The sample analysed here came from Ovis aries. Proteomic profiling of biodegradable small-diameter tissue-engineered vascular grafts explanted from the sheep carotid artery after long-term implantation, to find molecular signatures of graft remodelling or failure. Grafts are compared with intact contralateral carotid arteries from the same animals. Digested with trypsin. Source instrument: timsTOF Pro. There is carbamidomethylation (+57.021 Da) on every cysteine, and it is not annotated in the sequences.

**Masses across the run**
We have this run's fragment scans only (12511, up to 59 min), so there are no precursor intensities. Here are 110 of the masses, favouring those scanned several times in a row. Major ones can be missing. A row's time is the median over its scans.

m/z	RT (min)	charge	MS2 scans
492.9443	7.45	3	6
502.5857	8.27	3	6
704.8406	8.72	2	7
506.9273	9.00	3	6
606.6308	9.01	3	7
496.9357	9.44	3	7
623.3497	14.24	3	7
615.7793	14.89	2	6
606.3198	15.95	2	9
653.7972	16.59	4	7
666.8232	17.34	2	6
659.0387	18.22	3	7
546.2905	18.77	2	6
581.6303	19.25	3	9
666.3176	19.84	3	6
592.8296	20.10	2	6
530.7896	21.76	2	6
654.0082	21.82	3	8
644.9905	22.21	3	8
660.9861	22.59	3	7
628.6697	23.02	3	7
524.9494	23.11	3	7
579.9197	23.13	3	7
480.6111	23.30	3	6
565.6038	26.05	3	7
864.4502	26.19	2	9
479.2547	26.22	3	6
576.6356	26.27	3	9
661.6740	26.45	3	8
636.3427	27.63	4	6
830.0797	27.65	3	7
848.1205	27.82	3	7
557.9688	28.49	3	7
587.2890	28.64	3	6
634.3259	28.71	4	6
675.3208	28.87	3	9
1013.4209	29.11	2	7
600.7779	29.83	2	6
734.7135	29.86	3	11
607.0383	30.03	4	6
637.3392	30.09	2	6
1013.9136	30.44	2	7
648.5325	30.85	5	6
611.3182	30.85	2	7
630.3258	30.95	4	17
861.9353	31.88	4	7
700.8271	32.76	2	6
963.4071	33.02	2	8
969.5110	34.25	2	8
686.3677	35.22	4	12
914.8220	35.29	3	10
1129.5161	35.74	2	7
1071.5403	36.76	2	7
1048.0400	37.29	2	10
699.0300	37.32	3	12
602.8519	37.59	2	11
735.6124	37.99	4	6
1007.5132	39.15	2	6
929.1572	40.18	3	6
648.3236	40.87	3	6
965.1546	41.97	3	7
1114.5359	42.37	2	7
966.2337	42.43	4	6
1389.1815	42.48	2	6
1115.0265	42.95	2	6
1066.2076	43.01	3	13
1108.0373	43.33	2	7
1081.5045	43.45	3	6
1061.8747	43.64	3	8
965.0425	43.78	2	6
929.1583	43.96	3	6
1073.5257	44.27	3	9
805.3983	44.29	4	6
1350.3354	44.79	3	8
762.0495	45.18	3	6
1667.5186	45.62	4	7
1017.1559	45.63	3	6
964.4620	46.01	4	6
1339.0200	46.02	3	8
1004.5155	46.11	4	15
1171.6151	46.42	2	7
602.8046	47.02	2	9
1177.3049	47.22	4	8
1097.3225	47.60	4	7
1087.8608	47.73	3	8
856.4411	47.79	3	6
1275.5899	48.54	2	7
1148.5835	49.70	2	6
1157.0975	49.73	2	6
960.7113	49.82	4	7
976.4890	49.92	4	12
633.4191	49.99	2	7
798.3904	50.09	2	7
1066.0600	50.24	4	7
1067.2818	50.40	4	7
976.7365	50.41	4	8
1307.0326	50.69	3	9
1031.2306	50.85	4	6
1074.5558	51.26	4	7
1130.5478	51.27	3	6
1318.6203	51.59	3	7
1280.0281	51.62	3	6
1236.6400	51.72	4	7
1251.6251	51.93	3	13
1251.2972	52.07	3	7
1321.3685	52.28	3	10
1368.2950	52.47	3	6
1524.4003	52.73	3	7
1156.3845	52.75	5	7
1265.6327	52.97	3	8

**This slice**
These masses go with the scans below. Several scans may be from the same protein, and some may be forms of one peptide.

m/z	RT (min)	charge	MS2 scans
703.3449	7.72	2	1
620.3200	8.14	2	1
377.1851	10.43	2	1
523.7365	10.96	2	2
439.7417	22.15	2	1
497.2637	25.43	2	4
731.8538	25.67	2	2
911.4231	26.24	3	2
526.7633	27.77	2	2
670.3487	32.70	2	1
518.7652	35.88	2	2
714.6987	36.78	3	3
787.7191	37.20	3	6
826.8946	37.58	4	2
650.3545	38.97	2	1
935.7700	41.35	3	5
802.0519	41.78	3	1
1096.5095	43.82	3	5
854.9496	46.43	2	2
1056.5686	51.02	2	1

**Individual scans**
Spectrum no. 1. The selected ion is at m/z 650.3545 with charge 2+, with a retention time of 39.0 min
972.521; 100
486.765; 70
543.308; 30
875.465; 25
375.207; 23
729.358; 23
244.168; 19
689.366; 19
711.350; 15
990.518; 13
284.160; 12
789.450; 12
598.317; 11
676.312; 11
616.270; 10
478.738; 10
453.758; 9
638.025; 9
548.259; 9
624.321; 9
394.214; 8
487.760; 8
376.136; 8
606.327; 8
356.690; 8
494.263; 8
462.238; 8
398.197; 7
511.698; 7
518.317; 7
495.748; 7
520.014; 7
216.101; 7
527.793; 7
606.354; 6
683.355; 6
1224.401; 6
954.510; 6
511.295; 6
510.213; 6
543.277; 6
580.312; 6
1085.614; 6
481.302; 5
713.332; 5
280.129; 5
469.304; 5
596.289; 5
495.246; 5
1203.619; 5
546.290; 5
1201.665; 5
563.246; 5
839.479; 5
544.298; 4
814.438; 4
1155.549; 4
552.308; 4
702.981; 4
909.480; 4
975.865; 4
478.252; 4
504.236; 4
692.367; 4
Best match: VDLPSVNLSMPK (99%)
Source protein: PDZ domain-containing protein (JEQ12_011133, A0A835ZU67)
Identified fragments: 244.168 y2, 375.207 y3, 462.238 y4, 689.366 y6, 875.465 y8, 972.521 y9, 486.765 y9 2+, 1085.614 y10, 543.308 y10 2+, 954.510 y9-H2O, 478.252 y9-NH3 2+, 494.263 b5-H2O, 284.160 internal-PSV, 598.317 internal-PSVNLS

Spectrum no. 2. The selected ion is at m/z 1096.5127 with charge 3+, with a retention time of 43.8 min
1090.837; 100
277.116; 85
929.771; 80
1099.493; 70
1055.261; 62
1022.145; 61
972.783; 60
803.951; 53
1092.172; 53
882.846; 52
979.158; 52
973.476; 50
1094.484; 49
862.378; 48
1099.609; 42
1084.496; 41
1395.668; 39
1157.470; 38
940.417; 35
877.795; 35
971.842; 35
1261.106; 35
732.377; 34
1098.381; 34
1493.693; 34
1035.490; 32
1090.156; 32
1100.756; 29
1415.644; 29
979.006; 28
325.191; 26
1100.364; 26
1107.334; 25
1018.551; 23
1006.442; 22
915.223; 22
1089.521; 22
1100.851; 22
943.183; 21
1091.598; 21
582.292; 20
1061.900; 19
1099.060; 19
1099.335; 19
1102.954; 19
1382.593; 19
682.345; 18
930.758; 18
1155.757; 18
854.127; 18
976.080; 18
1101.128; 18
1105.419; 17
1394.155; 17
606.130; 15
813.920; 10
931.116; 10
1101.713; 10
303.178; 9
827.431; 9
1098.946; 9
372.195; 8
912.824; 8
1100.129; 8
Best match: (-17.03)-QIFEPGLGMEHCDTLNVSLQMGSNKGASQR (90%)
Source protein: Calponin-1 (CNN1, Q7YRL2)
Identified fragments: 303.178 y2, 1035.490 y10, 582.292 y11 2+, 682.345 y13 2+, 1394.155 y26 2+, 972.783 y27 3+, 372.195 b3, 1382.593 b12, 1006.442 b18 2+, 1090.837 parent-NH3 3+

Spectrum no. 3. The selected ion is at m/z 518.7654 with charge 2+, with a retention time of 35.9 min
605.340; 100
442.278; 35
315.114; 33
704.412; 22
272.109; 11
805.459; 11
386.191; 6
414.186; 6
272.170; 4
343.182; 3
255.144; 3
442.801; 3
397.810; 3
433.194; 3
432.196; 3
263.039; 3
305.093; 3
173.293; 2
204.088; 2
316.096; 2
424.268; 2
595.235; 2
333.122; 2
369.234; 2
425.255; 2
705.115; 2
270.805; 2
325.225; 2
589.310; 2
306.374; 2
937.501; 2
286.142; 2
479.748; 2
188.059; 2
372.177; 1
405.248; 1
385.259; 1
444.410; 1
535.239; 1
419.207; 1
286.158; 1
Best match: (+43.01)-GMTVYGLPR (85%)
Source protein: Calponin-1 (CNN1, Q7YRL2)
Identified fragments: 272.170 y2, 385.259 y3, 442.278 y4, 605.340 y5, 704.412 y6, 805.459 y7, 333.122 b3, 432.196 b4, 255.144 y2-NH3, 424.268 y4-H2O, 425.255 y4-NH3, 315.114 b3-H2O, 414.186 b4-H2O

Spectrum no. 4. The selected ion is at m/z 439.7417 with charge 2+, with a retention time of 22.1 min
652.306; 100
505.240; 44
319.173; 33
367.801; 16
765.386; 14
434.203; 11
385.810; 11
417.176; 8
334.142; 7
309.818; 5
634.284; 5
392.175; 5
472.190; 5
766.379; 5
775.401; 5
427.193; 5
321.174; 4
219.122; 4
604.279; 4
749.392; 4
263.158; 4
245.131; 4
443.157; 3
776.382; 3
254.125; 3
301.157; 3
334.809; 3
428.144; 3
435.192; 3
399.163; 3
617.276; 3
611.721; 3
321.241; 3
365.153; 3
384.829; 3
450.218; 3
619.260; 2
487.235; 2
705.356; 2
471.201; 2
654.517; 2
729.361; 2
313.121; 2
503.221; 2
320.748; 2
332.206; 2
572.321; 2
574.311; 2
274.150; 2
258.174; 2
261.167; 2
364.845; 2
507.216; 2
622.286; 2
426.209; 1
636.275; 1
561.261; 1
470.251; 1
Best match: LLFADGSR (99%)
Source protein: Phosphoglucomutase-1 (JEQ12_000415, A0A836AD08)
Identified fragments: 319.173 y3, 434.203 y4, 505.240 y5, 652.306 y6, 765.386 y7, 301.157 y3-H2O, 417.176 y4-NH3, 487.235 y5-H2O, 634.284 y6-H2O, 334.142 internal-FAD

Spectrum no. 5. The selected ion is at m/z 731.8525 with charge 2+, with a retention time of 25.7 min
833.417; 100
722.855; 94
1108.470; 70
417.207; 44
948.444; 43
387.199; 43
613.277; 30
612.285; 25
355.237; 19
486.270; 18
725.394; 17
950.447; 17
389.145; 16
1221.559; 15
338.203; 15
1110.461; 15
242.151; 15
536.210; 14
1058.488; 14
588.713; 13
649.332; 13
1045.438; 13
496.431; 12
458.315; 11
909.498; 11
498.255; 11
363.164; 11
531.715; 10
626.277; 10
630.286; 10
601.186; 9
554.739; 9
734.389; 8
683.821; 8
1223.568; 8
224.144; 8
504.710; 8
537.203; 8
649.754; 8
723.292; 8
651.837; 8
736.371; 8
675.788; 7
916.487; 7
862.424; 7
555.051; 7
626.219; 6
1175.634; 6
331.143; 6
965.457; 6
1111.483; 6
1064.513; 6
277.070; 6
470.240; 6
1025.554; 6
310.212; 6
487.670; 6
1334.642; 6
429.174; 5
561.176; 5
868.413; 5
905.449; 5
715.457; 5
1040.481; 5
Best match: QLICDPSYVPDR (99%)
Source protein: GDP dissociation inhibitor 1 (GDI1, A0AC11C6U4)
Identified fragments: 387.199 y3, 486.270 y4, 649.332 y5, 736.371 y6, 833.417 y7, 417.207 y7 2+, 948.444 y8, 1108.470 y9, 554.739 y9 2+, 1221.559 y10, 1334.642 y11, 242.151 b2, 355.237 b3, 630.286 b5, 338.203 b3-NH3, 612.285 b5-H2O, 613.277 b5-NH3, 1058.488 b9-H2O, 722.855 parent-H2O 2+

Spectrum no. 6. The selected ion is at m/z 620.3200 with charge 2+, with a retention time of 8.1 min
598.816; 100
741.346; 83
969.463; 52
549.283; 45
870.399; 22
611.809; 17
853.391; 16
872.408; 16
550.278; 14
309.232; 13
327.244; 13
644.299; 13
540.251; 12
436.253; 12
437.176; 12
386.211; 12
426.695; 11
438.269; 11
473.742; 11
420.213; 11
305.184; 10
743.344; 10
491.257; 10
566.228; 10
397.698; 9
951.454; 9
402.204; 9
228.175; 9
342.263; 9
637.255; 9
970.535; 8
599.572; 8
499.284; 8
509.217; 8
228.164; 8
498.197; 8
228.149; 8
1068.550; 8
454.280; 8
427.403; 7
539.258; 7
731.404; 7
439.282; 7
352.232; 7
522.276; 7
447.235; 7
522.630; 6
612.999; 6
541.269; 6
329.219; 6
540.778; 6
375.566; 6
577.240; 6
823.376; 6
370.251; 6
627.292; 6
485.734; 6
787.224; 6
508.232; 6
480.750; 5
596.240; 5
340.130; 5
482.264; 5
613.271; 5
Best match: AAKVESYRCR (98%)
Source protein: Mitochondrial rRNA methyltransferase 2 (MRM2, A0AC11E9U5)
Identified fragments: 491.257 y3, 741.346 y5, 870.399 y6, 969.463 y7, 549.283 y8 2+, 370.251 b4, 499.284 b5, 426.695 y6-H2O 2+, 951.454 y7-H2O, 540.778 y8-NH3 2+, 352.232 b4-H2O, 482.264 b5-NH3, 611.809 parent-NH3 2+

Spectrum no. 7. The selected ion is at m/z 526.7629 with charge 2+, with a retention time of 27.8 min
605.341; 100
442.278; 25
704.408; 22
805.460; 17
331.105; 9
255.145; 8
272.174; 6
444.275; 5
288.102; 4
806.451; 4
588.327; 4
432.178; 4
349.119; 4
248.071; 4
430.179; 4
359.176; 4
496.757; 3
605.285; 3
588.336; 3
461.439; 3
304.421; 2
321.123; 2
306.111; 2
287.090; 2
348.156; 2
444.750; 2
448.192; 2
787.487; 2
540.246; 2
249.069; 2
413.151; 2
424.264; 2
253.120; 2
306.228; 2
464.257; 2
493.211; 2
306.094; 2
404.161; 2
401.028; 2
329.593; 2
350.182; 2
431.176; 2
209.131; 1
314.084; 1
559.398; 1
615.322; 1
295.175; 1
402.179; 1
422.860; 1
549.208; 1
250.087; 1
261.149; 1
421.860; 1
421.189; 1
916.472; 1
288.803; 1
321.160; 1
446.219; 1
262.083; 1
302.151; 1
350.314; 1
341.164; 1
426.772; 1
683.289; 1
Compared with scan 3, the neutral mass is about 15.99 Da heavier. Shared peaks include scan 3's y2, y4, y5, y6 and y7. Moved by the same mass: that scan's b3 to 349.119, b4 to 448.192.
Best match: (+43.01)-GM(+15.99)TVYGLPR (85%)
Source protein: Calponin-1 (CNN1, Q7YRL2)
Identified fragments: 272.174 y2, 442.278 y4, 605.341 y5, 704.408 y6, 805.460 y7, 248.071 b2, 349.119 b3, 448.192 b4, 255.145 y2-NH3, 331.105 b3-H2O, 430.179 b4-H2O, 321.123 a3

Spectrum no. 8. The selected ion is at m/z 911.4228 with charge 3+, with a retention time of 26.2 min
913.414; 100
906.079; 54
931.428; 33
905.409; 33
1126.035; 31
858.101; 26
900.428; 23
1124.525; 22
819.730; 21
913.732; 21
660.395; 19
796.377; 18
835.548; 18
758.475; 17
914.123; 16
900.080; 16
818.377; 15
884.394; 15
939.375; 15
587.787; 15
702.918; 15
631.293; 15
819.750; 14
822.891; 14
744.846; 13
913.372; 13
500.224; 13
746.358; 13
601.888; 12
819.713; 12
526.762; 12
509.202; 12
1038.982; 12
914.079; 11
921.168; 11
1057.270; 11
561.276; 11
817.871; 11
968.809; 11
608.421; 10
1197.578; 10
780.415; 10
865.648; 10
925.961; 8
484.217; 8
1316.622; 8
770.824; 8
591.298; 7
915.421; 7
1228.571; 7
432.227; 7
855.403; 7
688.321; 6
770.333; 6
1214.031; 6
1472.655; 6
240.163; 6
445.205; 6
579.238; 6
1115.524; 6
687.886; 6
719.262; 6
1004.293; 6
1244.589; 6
Best match: FEAHGDINTIVCNSKDGGAWGAEQR (99%)
Source protein: Galectin (JEQ12_015116, A0A836ABE0)
Identified fragments: 432.227 y3, 746.358 y6, 931.428 y9, 587.787 y11 2+, 631.293 y12 2+, 688.321 y13 2+, 817.871 y15 2+, 1124.525 y21 2+, 1228.571 y23 2+, 770.333 b7, 884.394 b8, 1197.578 b11, 1115.524 b21 2+, 913.414 y9-H2O, 1244.589 y12-NH3, 484.217 b9-H2O 2+, 905.409 parent-H2O 3+, 445.205 internal-NSKD, 818.377 y15 2+ 13C

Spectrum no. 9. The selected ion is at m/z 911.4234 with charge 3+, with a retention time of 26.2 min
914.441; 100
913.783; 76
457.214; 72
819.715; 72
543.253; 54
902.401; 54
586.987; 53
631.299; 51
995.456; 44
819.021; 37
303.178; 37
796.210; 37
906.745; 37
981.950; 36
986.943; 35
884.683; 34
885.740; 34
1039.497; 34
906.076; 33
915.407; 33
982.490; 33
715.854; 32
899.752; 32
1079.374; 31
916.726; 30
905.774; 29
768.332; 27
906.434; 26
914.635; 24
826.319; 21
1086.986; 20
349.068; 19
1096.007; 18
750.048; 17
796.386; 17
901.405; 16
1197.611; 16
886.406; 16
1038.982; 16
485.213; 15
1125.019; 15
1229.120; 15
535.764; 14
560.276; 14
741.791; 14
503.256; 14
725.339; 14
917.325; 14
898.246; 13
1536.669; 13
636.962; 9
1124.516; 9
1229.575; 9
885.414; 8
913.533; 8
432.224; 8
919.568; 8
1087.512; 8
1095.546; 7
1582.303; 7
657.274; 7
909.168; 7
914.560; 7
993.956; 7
The same precursor as scan 8 and at about the same time. The peaks in common include scan 8's y3, y12 2+ and y21 2+.
Best match: FEAHGDINTIVCNSKDGGAWGAEQR (99%)
Source protein: Galectin (JEQ12_015116, A0A836ABE0)
Identified fragments: 303.178 y2, 432.224 y3, 503.256 y4, 560.276 y5, 631.299 y12 2+, 768.332 y14 2+, 981.950 y18 2+, 1096.007 y20 2+, 1124.516 y21 2+, 485.213 b4, 657.274 b6, 901.405 b16 2+, 993.956 b19 2+, 1086.986 b20 2+, 543.253 y5-NH3, 457.214 y9-H2O 2+, 1087.512 y20-NH3 2+, 1125.019 y21 2+ 13C

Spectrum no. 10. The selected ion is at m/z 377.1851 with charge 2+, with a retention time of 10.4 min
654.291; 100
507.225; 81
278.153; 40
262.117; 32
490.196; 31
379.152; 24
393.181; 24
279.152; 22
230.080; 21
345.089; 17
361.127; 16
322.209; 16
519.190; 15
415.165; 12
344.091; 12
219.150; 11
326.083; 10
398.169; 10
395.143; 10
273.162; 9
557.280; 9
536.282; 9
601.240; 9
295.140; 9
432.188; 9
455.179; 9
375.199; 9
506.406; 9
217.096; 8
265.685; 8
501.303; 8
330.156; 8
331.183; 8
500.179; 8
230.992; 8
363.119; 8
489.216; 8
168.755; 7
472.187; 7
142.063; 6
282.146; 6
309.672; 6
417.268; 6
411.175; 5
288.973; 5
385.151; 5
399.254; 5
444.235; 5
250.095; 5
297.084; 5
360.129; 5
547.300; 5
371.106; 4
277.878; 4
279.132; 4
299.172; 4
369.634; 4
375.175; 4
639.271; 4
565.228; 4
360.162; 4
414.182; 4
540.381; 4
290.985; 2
Best match: no reliable match

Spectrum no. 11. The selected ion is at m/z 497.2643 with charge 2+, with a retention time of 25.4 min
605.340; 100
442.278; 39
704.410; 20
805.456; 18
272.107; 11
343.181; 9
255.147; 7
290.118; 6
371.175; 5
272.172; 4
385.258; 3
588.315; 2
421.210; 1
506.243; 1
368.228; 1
Against scan 3, the neutral mass is about 43.00 Da lighter. Shared peaks include scan 3's y2, y3, y4, y5, y6 and y7. Shifted by that mass: that scan's b3 to 290.118.
Best match: GMTVYGLPR (99%)
Source protein: Calponin-1 (CNN1, Q7YRL2)
Identified fragments: 272.172 y2, 385.258 y3, 442.278 y4, 605.340 y5, 704.410 y6, 805.456 y7, 290.118 b3, 255.147 y2-NH3, 368.228 y3-NH3, 588.315 y5-NH3, 272.107 b3-H2O, 371.175 b4-H2O, 421.210 internal-TVYG

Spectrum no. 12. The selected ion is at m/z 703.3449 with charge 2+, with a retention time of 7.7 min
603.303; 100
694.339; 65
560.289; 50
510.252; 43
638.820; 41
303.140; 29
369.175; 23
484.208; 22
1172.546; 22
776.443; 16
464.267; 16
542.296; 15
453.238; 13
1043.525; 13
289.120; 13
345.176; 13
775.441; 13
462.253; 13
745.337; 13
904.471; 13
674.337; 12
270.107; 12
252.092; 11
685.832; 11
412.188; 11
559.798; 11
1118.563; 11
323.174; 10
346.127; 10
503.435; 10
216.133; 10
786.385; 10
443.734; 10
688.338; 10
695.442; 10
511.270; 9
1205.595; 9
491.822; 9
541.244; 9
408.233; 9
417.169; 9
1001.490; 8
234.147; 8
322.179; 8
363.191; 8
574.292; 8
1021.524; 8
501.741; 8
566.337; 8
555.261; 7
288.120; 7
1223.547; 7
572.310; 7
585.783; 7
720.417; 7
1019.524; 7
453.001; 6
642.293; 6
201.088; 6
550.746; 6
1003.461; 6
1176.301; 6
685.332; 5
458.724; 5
Best match: EASVDEGKQVESK (99%)
Source protein: Leiomodin 1 (LMOD1, A0AC11E3Q3)
Identified fragments: 234.147 y2, 363.191 y3, 462.253 y4, 775.441 y7, 904.471 y8, 510.252 y9 2+, 1118.563 y10, 559.798 y10 2+, 1205.595 y11, 603.303 y11 2+, 638.820 y12 2+, 201.088 b2, 288.120 b3, 1172.546 b11, 216.133 y2-H2O, 345.176 y3-H2O, 572.310 y5-H2O, 443.734 y8-H2O 2+, 1001.490 y9-H2O, 501.741 y9-NH3 2+, 270.107 b3-H2O, 369.175 b4-H2O, 484.208 b5-H2O, 694.339 parent-H2O 2+

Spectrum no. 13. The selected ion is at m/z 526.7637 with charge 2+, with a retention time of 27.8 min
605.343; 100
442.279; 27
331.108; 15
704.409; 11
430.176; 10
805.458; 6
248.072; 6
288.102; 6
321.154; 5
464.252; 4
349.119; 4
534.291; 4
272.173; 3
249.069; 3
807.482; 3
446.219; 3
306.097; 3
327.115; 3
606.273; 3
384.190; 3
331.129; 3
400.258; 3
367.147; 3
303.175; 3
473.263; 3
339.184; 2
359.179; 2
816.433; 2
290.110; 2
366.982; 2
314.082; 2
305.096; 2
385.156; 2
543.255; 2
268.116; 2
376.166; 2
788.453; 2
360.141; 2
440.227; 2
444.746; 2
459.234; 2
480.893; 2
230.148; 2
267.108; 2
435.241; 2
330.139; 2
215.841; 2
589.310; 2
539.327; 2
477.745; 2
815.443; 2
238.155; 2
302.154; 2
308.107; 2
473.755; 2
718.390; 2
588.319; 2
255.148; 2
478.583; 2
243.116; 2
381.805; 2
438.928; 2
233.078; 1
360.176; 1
Same precursor as scan 7 and at about the same time. Shared peaks include that scan's b2, b3, y2, y4, y5, y6 and y7.
Best match: (+43.01)-GM(+15.99)TVYGLPR (85%)
Source protein: Calponin-1 (CNN1, Q7YRL2)
Identified fragments: 272.173 y2, 442.279 y4, 605.343 y5, 303.175 y5 2+, 704.409 y6, 805.458 y7, 248.072 b2, 349.119 b3, 255.148 y2-NH3, 588.319 y5-NH3, 331.108 b3-H2O, 384.190 b4-CH4SO, 430.176 b4-H2O

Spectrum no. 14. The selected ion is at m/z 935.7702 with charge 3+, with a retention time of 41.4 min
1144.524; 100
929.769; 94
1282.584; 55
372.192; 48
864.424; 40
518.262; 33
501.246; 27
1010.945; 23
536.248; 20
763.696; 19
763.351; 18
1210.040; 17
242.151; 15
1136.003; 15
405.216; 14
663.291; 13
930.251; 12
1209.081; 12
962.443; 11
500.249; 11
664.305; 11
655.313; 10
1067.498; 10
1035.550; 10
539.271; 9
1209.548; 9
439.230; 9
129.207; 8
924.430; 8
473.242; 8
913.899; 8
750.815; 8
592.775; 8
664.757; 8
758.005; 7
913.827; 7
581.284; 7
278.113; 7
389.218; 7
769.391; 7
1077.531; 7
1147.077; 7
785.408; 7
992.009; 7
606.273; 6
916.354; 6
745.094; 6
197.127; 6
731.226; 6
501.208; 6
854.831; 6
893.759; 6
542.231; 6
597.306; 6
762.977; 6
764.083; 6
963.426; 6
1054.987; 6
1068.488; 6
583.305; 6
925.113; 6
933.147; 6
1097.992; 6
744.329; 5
Best match: QIFEPGLGMEHCDTLNVSLQMGSNK (90%)
Source protein: Calponin-1 (CNN1, Q7YRL2)
Identified fragments: 405.216 y4, 536.248 y5, 664.305 y6, 864.424 y8, 1077.531 y10, 539.271 y10 2+, 1010.945 y18 2+, 1067.498 y19 2+, 1144.524 y21 2+, 1282.584 y23 2+, 242.151 b2, 389.218 b3, 518.262 b4, 785.408 b7, 473.242 y9-H2O 2+, 1136.003 y21-NH3 2+, 372.192 b3-NH3, 500.249 b4-H2O, 597.306 b5-H2O, 655.313 b6-NH3, 962.443 b17-H2O 2+, 929.769 parent-H2O 3+

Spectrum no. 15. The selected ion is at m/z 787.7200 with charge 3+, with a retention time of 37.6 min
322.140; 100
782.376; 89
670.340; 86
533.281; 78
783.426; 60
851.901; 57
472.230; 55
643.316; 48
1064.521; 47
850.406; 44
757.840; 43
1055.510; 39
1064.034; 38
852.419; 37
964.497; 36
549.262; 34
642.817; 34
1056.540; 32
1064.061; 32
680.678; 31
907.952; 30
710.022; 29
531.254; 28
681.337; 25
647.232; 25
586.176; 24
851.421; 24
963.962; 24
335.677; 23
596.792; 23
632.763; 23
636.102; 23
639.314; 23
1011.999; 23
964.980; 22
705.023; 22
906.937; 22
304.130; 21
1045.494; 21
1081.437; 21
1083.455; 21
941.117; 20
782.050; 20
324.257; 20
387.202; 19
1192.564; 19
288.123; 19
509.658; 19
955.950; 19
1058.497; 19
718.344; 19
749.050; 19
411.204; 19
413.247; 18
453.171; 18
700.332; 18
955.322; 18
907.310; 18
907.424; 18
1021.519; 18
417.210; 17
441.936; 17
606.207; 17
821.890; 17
Best match: SFSLNLGKDDNNLCLHFNPR (99%)
Source protein: Galectin (JEQ12_015116, A0A836ABE0)
Identified fragments: 533.281 y4, 670.340 y5, 335.677 y5 2+, 783.426 y6, 472.230 y7 2+, 1056.540 y8, 642.817 y10 2+, 700.332 y11 2+, 757.840 y12 2+, 821.890 y13 2+, 850.406 y14 2+, 906.937 y15 2+, 963.962 y16 2+, 680.678 y17 3+, 1064.034 y18 2+, 322.140 b3, 549.262 b5, 1045.494 b18 2+, 1011.999 y17-NH3 2+, 1055.510 y18-NH3 2+, 304.130 b3-H2O, 417.210 b4-H2O, 531.254 b5-H2O, 782.050 parent-NH3 3+, 643.316 y10 2+ 13C

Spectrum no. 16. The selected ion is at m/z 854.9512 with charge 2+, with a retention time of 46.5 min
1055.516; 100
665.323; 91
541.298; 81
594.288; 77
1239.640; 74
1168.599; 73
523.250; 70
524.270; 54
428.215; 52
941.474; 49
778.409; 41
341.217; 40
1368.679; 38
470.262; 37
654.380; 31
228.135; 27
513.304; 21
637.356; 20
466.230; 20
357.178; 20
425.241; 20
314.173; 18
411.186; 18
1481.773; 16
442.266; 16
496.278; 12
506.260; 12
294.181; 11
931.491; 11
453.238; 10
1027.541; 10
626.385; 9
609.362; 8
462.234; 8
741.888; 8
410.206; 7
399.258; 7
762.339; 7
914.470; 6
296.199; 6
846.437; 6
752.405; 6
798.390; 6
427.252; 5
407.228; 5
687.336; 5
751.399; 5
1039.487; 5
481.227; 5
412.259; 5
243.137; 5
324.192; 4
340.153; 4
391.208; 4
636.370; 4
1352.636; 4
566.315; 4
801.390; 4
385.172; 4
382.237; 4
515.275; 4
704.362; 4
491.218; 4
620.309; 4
Best match: LNLEAINYLAAGGDFK (98%)
Source protein: Galectin (JEQ12_015116, A0A836ABE0)
Identified fragments: 294.181 y2, 466.230 y4, 523.250 y5, 594.288 y6, 665.323 y7, 778.409 y8, 941.474 y9, 1055.516 y10, 1168.599 y11, 1239.640 y12, 1368.679 y13, 1481.773 y14, 228.135 b2, 341.217 b3, 470.262 b4, 541.298 b5, 654.380 b6, 931.491 b8, 462.234 y9-H2O 2+, 324.192 b3-NH3, 453.238 b4-NH3, 524.270 b5-NH3, 636.370 b6-H2O, 637.356 b6-NH3, 751.399 b7-NH3, 914.470 b8-NH3, 1027.541 b9-NH3, 442.266 a4, 513.304 a5, 626.385 a6, 846.437 parent-NH3 2+, 314.173 internal-LEA, 357.178 internal-NLE, 427.252 internal-LEAI, 428.215 internal-NLEA

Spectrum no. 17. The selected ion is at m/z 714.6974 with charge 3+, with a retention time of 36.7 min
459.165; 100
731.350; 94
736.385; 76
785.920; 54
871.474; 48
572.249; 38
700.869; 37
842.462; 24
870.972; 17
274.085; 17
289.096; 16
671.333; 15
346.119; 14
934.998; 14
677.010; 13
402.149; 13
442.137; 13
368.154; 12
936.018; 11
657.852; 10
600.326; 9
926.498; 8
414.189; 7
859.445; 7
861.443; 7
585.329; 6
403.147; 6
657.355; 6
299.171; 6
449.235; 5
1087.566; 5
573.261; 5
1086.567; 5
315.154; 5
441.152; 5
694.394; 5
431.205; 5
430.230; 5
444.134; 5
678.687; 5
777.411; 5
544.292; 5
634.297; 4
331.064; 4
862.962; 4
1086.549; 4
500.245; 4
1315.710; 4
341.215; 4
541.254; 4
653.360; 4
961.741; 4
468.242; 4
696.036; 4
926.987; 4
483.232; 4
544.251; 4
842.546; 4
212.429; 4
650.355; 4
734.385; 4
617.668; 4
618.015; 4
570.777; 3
Best match: (+42.01)-ACQGLVASNLNLKPGECLR (99%)
Source protein: Galectin (JEQ12_015116, A0A836ABE0)
Identified fragments: 634.297 y5, 731.350 y6, 859.445 y7, 430.230 y7 2+, 1086.567 y9, 600.326 y10 2+, 657.355 y11 2+, 700.869 y12 2+, 736.385 y13 2+, 785.920 y14 2+, 842.462 y15 2+, 870.972 y16 2+, 934.998 y17 2+, 677.010 y18 3+, 274.085 b2, 459.165 b4, 572.249 b5, 431.205 y3-NH3, 777.411 y14-NH3 2+, 441.152 b4-H2O, 442.137 b4-NH3, 544.251 a5, 289.096 internal-CQ, 299.171 internal-QGL, 341.215 internal-LNL, 346.119 internal-CQG, 1087.566 y9 13C

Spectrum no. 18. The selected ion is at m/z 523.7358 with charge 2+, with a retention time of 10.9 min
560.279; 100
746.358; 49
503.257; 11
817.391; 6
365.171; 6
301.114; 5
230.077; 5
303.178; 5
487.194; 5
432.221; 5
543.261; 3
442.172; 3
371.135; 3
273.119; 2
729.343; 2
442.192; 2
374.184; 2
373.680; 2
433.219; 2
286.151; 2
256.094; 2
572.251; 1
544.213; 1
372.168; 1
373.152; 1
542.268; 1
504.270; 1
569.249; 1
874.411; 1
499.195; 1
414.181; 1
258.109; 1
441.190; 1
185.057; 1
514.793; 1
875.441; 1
Relative to scan 9, this peptide measures about 1685.79 Da lighter. Shared peaks include that scan's y2, y3, y4 and y5.
Best match: DGGAWGAEQR (99%)
Source protein: Galectin (JEQ12_015116, A0A836ABE0)
Identified fragments: 303.178 y2, 432.221 y3, 503.257 y4, 560.279 y5, 746.358 y6, 373.680 y6 2+, 817.391 y7, 874.411 y8, 230.077 b3, 301.114 b4, 487.194 b5, 544.213 b6, 286.151 y2-NH3, 542.268 y5-H2O, 365.171 y6-NH3 2+, 273.119 a4, 258.109 internal-EQ, 372.168 internal-GGAW

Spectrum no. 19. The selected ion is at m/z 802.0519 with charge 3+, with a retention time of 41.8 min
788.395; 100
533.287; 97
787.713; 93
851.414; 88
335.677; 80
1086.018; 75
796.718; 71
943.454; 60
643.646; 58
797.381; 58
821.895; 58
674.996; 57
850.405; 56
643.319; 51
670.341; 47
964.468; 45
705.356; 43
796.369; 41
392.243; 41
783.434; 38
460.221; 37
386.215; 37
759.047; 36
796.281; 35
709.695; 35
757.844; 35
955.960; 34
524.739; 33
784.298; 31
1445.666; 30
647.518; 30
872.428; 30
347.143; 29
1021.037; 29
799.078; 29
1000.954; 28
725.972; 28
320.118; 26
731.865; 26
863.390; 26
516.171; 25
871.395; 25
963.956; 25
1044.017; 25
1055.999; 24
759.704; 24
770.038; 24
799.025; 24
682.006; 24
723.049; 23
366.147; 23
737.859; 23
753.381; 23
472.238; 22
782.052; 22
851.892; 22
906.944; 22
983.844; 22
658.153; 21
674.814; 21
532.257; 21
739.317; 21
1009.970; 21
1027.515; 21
Compared with scan 15, the neutral mass is about 43.00 Da heavier. Shared peaks include that scan's y5 2+, y6, y7 2+, y12 2+, y13 2+, y14 2+, y15 2+ and y16 2+.
Best match: (+43.01)-SFSLNLGKDDNNLCLHFNPR (75%)
Source protein: Galectin (JEQ12_015116, A0A836ABE0), if the peptide is right
Identified fragments: 386.215 y3, 533.287 y4, 670.341 y5, 335.677 y5 2+, 783.434 y6, 943.454 y7, 472.238 y7 2+, 757.844 y12 2+, 821.895 y13 2+, 850.405 y14 2+, 906.944 y15 2+, 963.956 y16 2+, 705.356 b6, 674.814 b12 2+, 1009.970 b17 2+, 460.221 b4-H2O, 1000.954 b17-H2O 2+, 796.369 parent-NH3 3+

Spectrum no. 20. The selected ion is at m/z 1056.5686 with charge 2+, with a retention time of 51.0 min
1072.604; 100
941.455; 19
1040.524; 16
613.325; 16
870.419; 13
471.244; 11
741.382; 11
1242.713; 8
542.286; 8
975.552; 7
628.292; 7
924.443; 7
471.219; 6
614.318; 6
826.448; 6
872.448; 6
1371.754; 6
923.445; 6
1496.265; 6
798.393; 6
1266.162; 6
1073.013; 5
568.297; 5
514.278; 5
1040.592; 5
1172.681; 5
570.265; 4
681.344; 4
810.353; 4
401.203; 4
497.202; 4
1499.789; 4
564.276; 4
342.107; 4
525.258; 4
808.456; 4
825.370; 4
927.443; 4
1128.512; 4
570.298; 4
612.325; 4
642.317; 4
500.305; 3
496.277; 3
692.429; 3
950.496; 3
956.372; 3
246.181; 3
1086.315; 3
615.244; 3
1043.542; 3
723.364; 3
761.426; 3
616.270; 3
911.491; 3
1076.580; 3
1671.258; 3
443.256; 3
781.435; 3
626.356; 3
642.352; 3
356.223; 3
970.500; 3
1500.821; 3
Best match: DLLEAAQEAVPPADIVFSVK (99%)
Source protein: Laminin G domain-containing protein (JEQ12_007850, A0A836CTA9)
Identified fragments: 246.181 y2, 692.429 y6, 975.552 y9, 1072.604 y10, 1242.713 y12, 1371.754 y13, 471.244 b4, 542.286 b5, 613.325 b6, 741.382 b7, 870.419 b8, 941.455 b9, 1040.524 b10, 723.364 b7-H2O, 923.445 b9-H2O, 496.277 internal-PADIV, 924.443 b9-H2O 13C

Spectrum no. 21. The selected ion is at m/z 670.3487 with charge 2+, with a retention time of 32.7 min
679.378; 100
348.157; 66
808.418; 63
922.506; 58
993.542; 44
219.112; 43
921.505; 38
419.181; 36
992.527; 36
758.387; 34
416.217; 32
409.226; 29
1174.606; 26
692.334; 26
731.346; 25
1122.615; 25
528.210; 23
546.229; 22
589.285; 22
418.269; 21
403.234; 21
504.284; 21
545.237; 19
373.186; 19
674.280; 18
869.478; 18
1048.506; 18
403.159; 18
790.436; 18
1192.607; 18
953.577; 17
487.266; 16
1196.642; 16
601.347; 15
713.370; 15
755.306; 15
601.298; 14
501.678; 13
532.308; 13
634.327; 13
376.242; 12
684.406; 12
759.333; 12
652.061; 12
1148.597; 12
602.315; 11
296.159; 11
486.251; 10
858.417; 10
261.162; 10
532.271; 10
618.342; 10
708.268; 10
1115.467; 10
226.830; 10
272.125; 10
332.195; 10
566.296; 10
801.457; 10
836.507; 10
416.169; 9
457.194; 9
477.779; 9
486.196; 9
Best match: FAEALEFNTAVK (99%)
Source protein: Leiomodin 1 (LMOD1, A0AC11E3Q3)
Identified fragments: 418.269 y4, 532.308 y5, 679.378 y6, 808.418 y7, 921.505 y8, 992.527 y9, 1192.607 y11, 219.112 b2, 348.157 b3, 532.271 b5, 1174.606 y11-H2O, 504.284 a5, 272.125 internal-AEA

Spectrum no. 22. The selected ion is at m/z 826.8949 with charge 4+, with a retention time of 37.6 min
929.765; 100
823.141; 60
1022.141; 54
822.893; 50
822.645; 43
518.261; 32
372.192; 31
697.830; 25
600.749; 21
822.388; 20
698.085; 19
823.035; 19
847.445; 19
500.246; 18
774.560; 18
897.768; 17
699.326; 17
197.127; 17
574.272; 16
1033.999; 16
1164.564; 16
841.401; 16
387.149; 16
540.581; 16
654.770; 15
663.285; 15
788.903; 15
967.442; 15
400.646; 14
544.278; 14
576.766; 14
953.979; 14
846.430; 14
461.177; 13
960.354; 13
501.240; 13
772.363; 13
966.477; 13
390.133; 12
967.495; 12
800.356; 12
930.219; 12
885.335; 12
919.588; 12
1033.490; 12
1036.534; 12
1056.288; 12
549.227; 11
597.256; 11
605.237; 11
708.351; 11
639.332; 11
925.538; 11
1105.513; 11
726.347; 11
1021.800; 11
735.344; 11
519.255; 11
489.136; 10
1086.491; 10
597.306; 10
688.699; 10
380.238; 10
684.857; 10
Best match: QIFEPGLGMEHCDTLNVSLQMGSNKGASQR (60%)
Source protein: Calponin-1 (CNN1, Q7YRL2), if the peptide is right
Identified fragments: 847.445 y8, 788.903 y15 2+, 1033.490 y19 2+, 1021.800 y28 3+, 518.261 b4, 929.765 b25 3+, 372.192 b3-NH3, 500.246 b4-H2O, 501.240 b4-NH3, 597.306 b5-H2O, 822.388 parent-H2O 4+, 822.645 parent-NH3 4+, 822.893 parent-NH3 4+ 13C, 823.141 parent-NH3 4+ 13C2, 1033.999 y19 2+ 13C

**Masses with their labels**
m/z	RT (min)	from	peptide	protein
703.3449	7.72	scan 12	EASVDEGKQVESK	LMOD1
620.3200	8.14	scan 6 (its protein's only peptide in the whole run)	AAKVESYRCR	MRM2 (rests on one peptide)
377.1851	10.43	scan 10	unassigned	-
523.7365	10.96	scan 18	DGGAWGAEQR	Galectin (A0A836ABE0)
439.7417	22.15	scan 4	LLFADGSR	Phosphoglucomutase-1 (A0A836AD08)
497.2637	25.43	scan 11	GMTVYGLPR	CNN1
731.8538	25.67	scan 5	QLICDPSYVPDR	GDI1
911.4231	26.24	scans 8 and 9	FEAHGDINTIVCNSKDGGAWGAEQR	Galectin (A0A836ABE0)
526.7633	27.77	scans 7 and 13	(+43.01)-GM(+15.99)TVYGLPR	CNN1
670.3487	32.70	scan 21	FAEALEFNTAVK	LMOD1
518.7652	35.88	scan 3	(+43.01)-GMTVYGLPR	CNN1
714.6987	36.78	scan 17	(+42.01)-ACQGLVASNLNLKPGECLR	Galectin (A0A836ABE0)
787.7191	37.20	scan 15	SFSLNLGKDDNNLCLHFNPR	Galectin (A0A836ABE0)
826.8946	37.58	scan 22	QIFEPGLGMEHCDTLNVSLQMGSNKGASQR (uncertain)	CNN1, if the peptide is right
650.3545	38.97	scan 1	VDLPSVNLSMPK	PDZ domain-containing protein (A0A835ZU67)
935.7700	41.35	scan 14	QIFEPGLGMEHCDTLNVSLQMGSNK	CNN1
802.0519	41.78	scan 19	(+43.01)-SFSLNLGKDDNNLCLHFNPR (uncertain)	Galectin (A0A836ABE0), if the peptide is right
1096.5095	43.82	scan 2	(-17.03)-QIFEPGLGMEHCDTLNVSLQMGSNKGASQR	CNN1
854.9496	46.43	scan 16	LNLEAINYLAAGGDFK	Galectin (A0A836ABE0)
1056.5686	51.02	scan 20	DLLEAAQEAVPPADIVFSVK	Laminin G domain-containing protein (A0A836CTA9)

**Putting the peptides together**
- Scans 2, 3, 7, 11, 13 and 14: 3 peptides of Calponin-1 (CNN1, Q7YRL2). These scans cover residues 227-265 of its 297 residues. Scan 22 may belong here too.
- Scans 8, 9, 15, 16, 17 and 18: 5 peptides of Galectin (JEQ12_015116, A0A836ABE0). These scans cover residues 104-122, 133-177 and 216-231 of its 238 residues. Scan 19 may belong here too.
- Scans 12 and 21: 2 peptides of Leiomodin 1 (LMOD1, A0AC11E3Q3). These scans cover residues 83-95 and 326-337 of its 574 residues.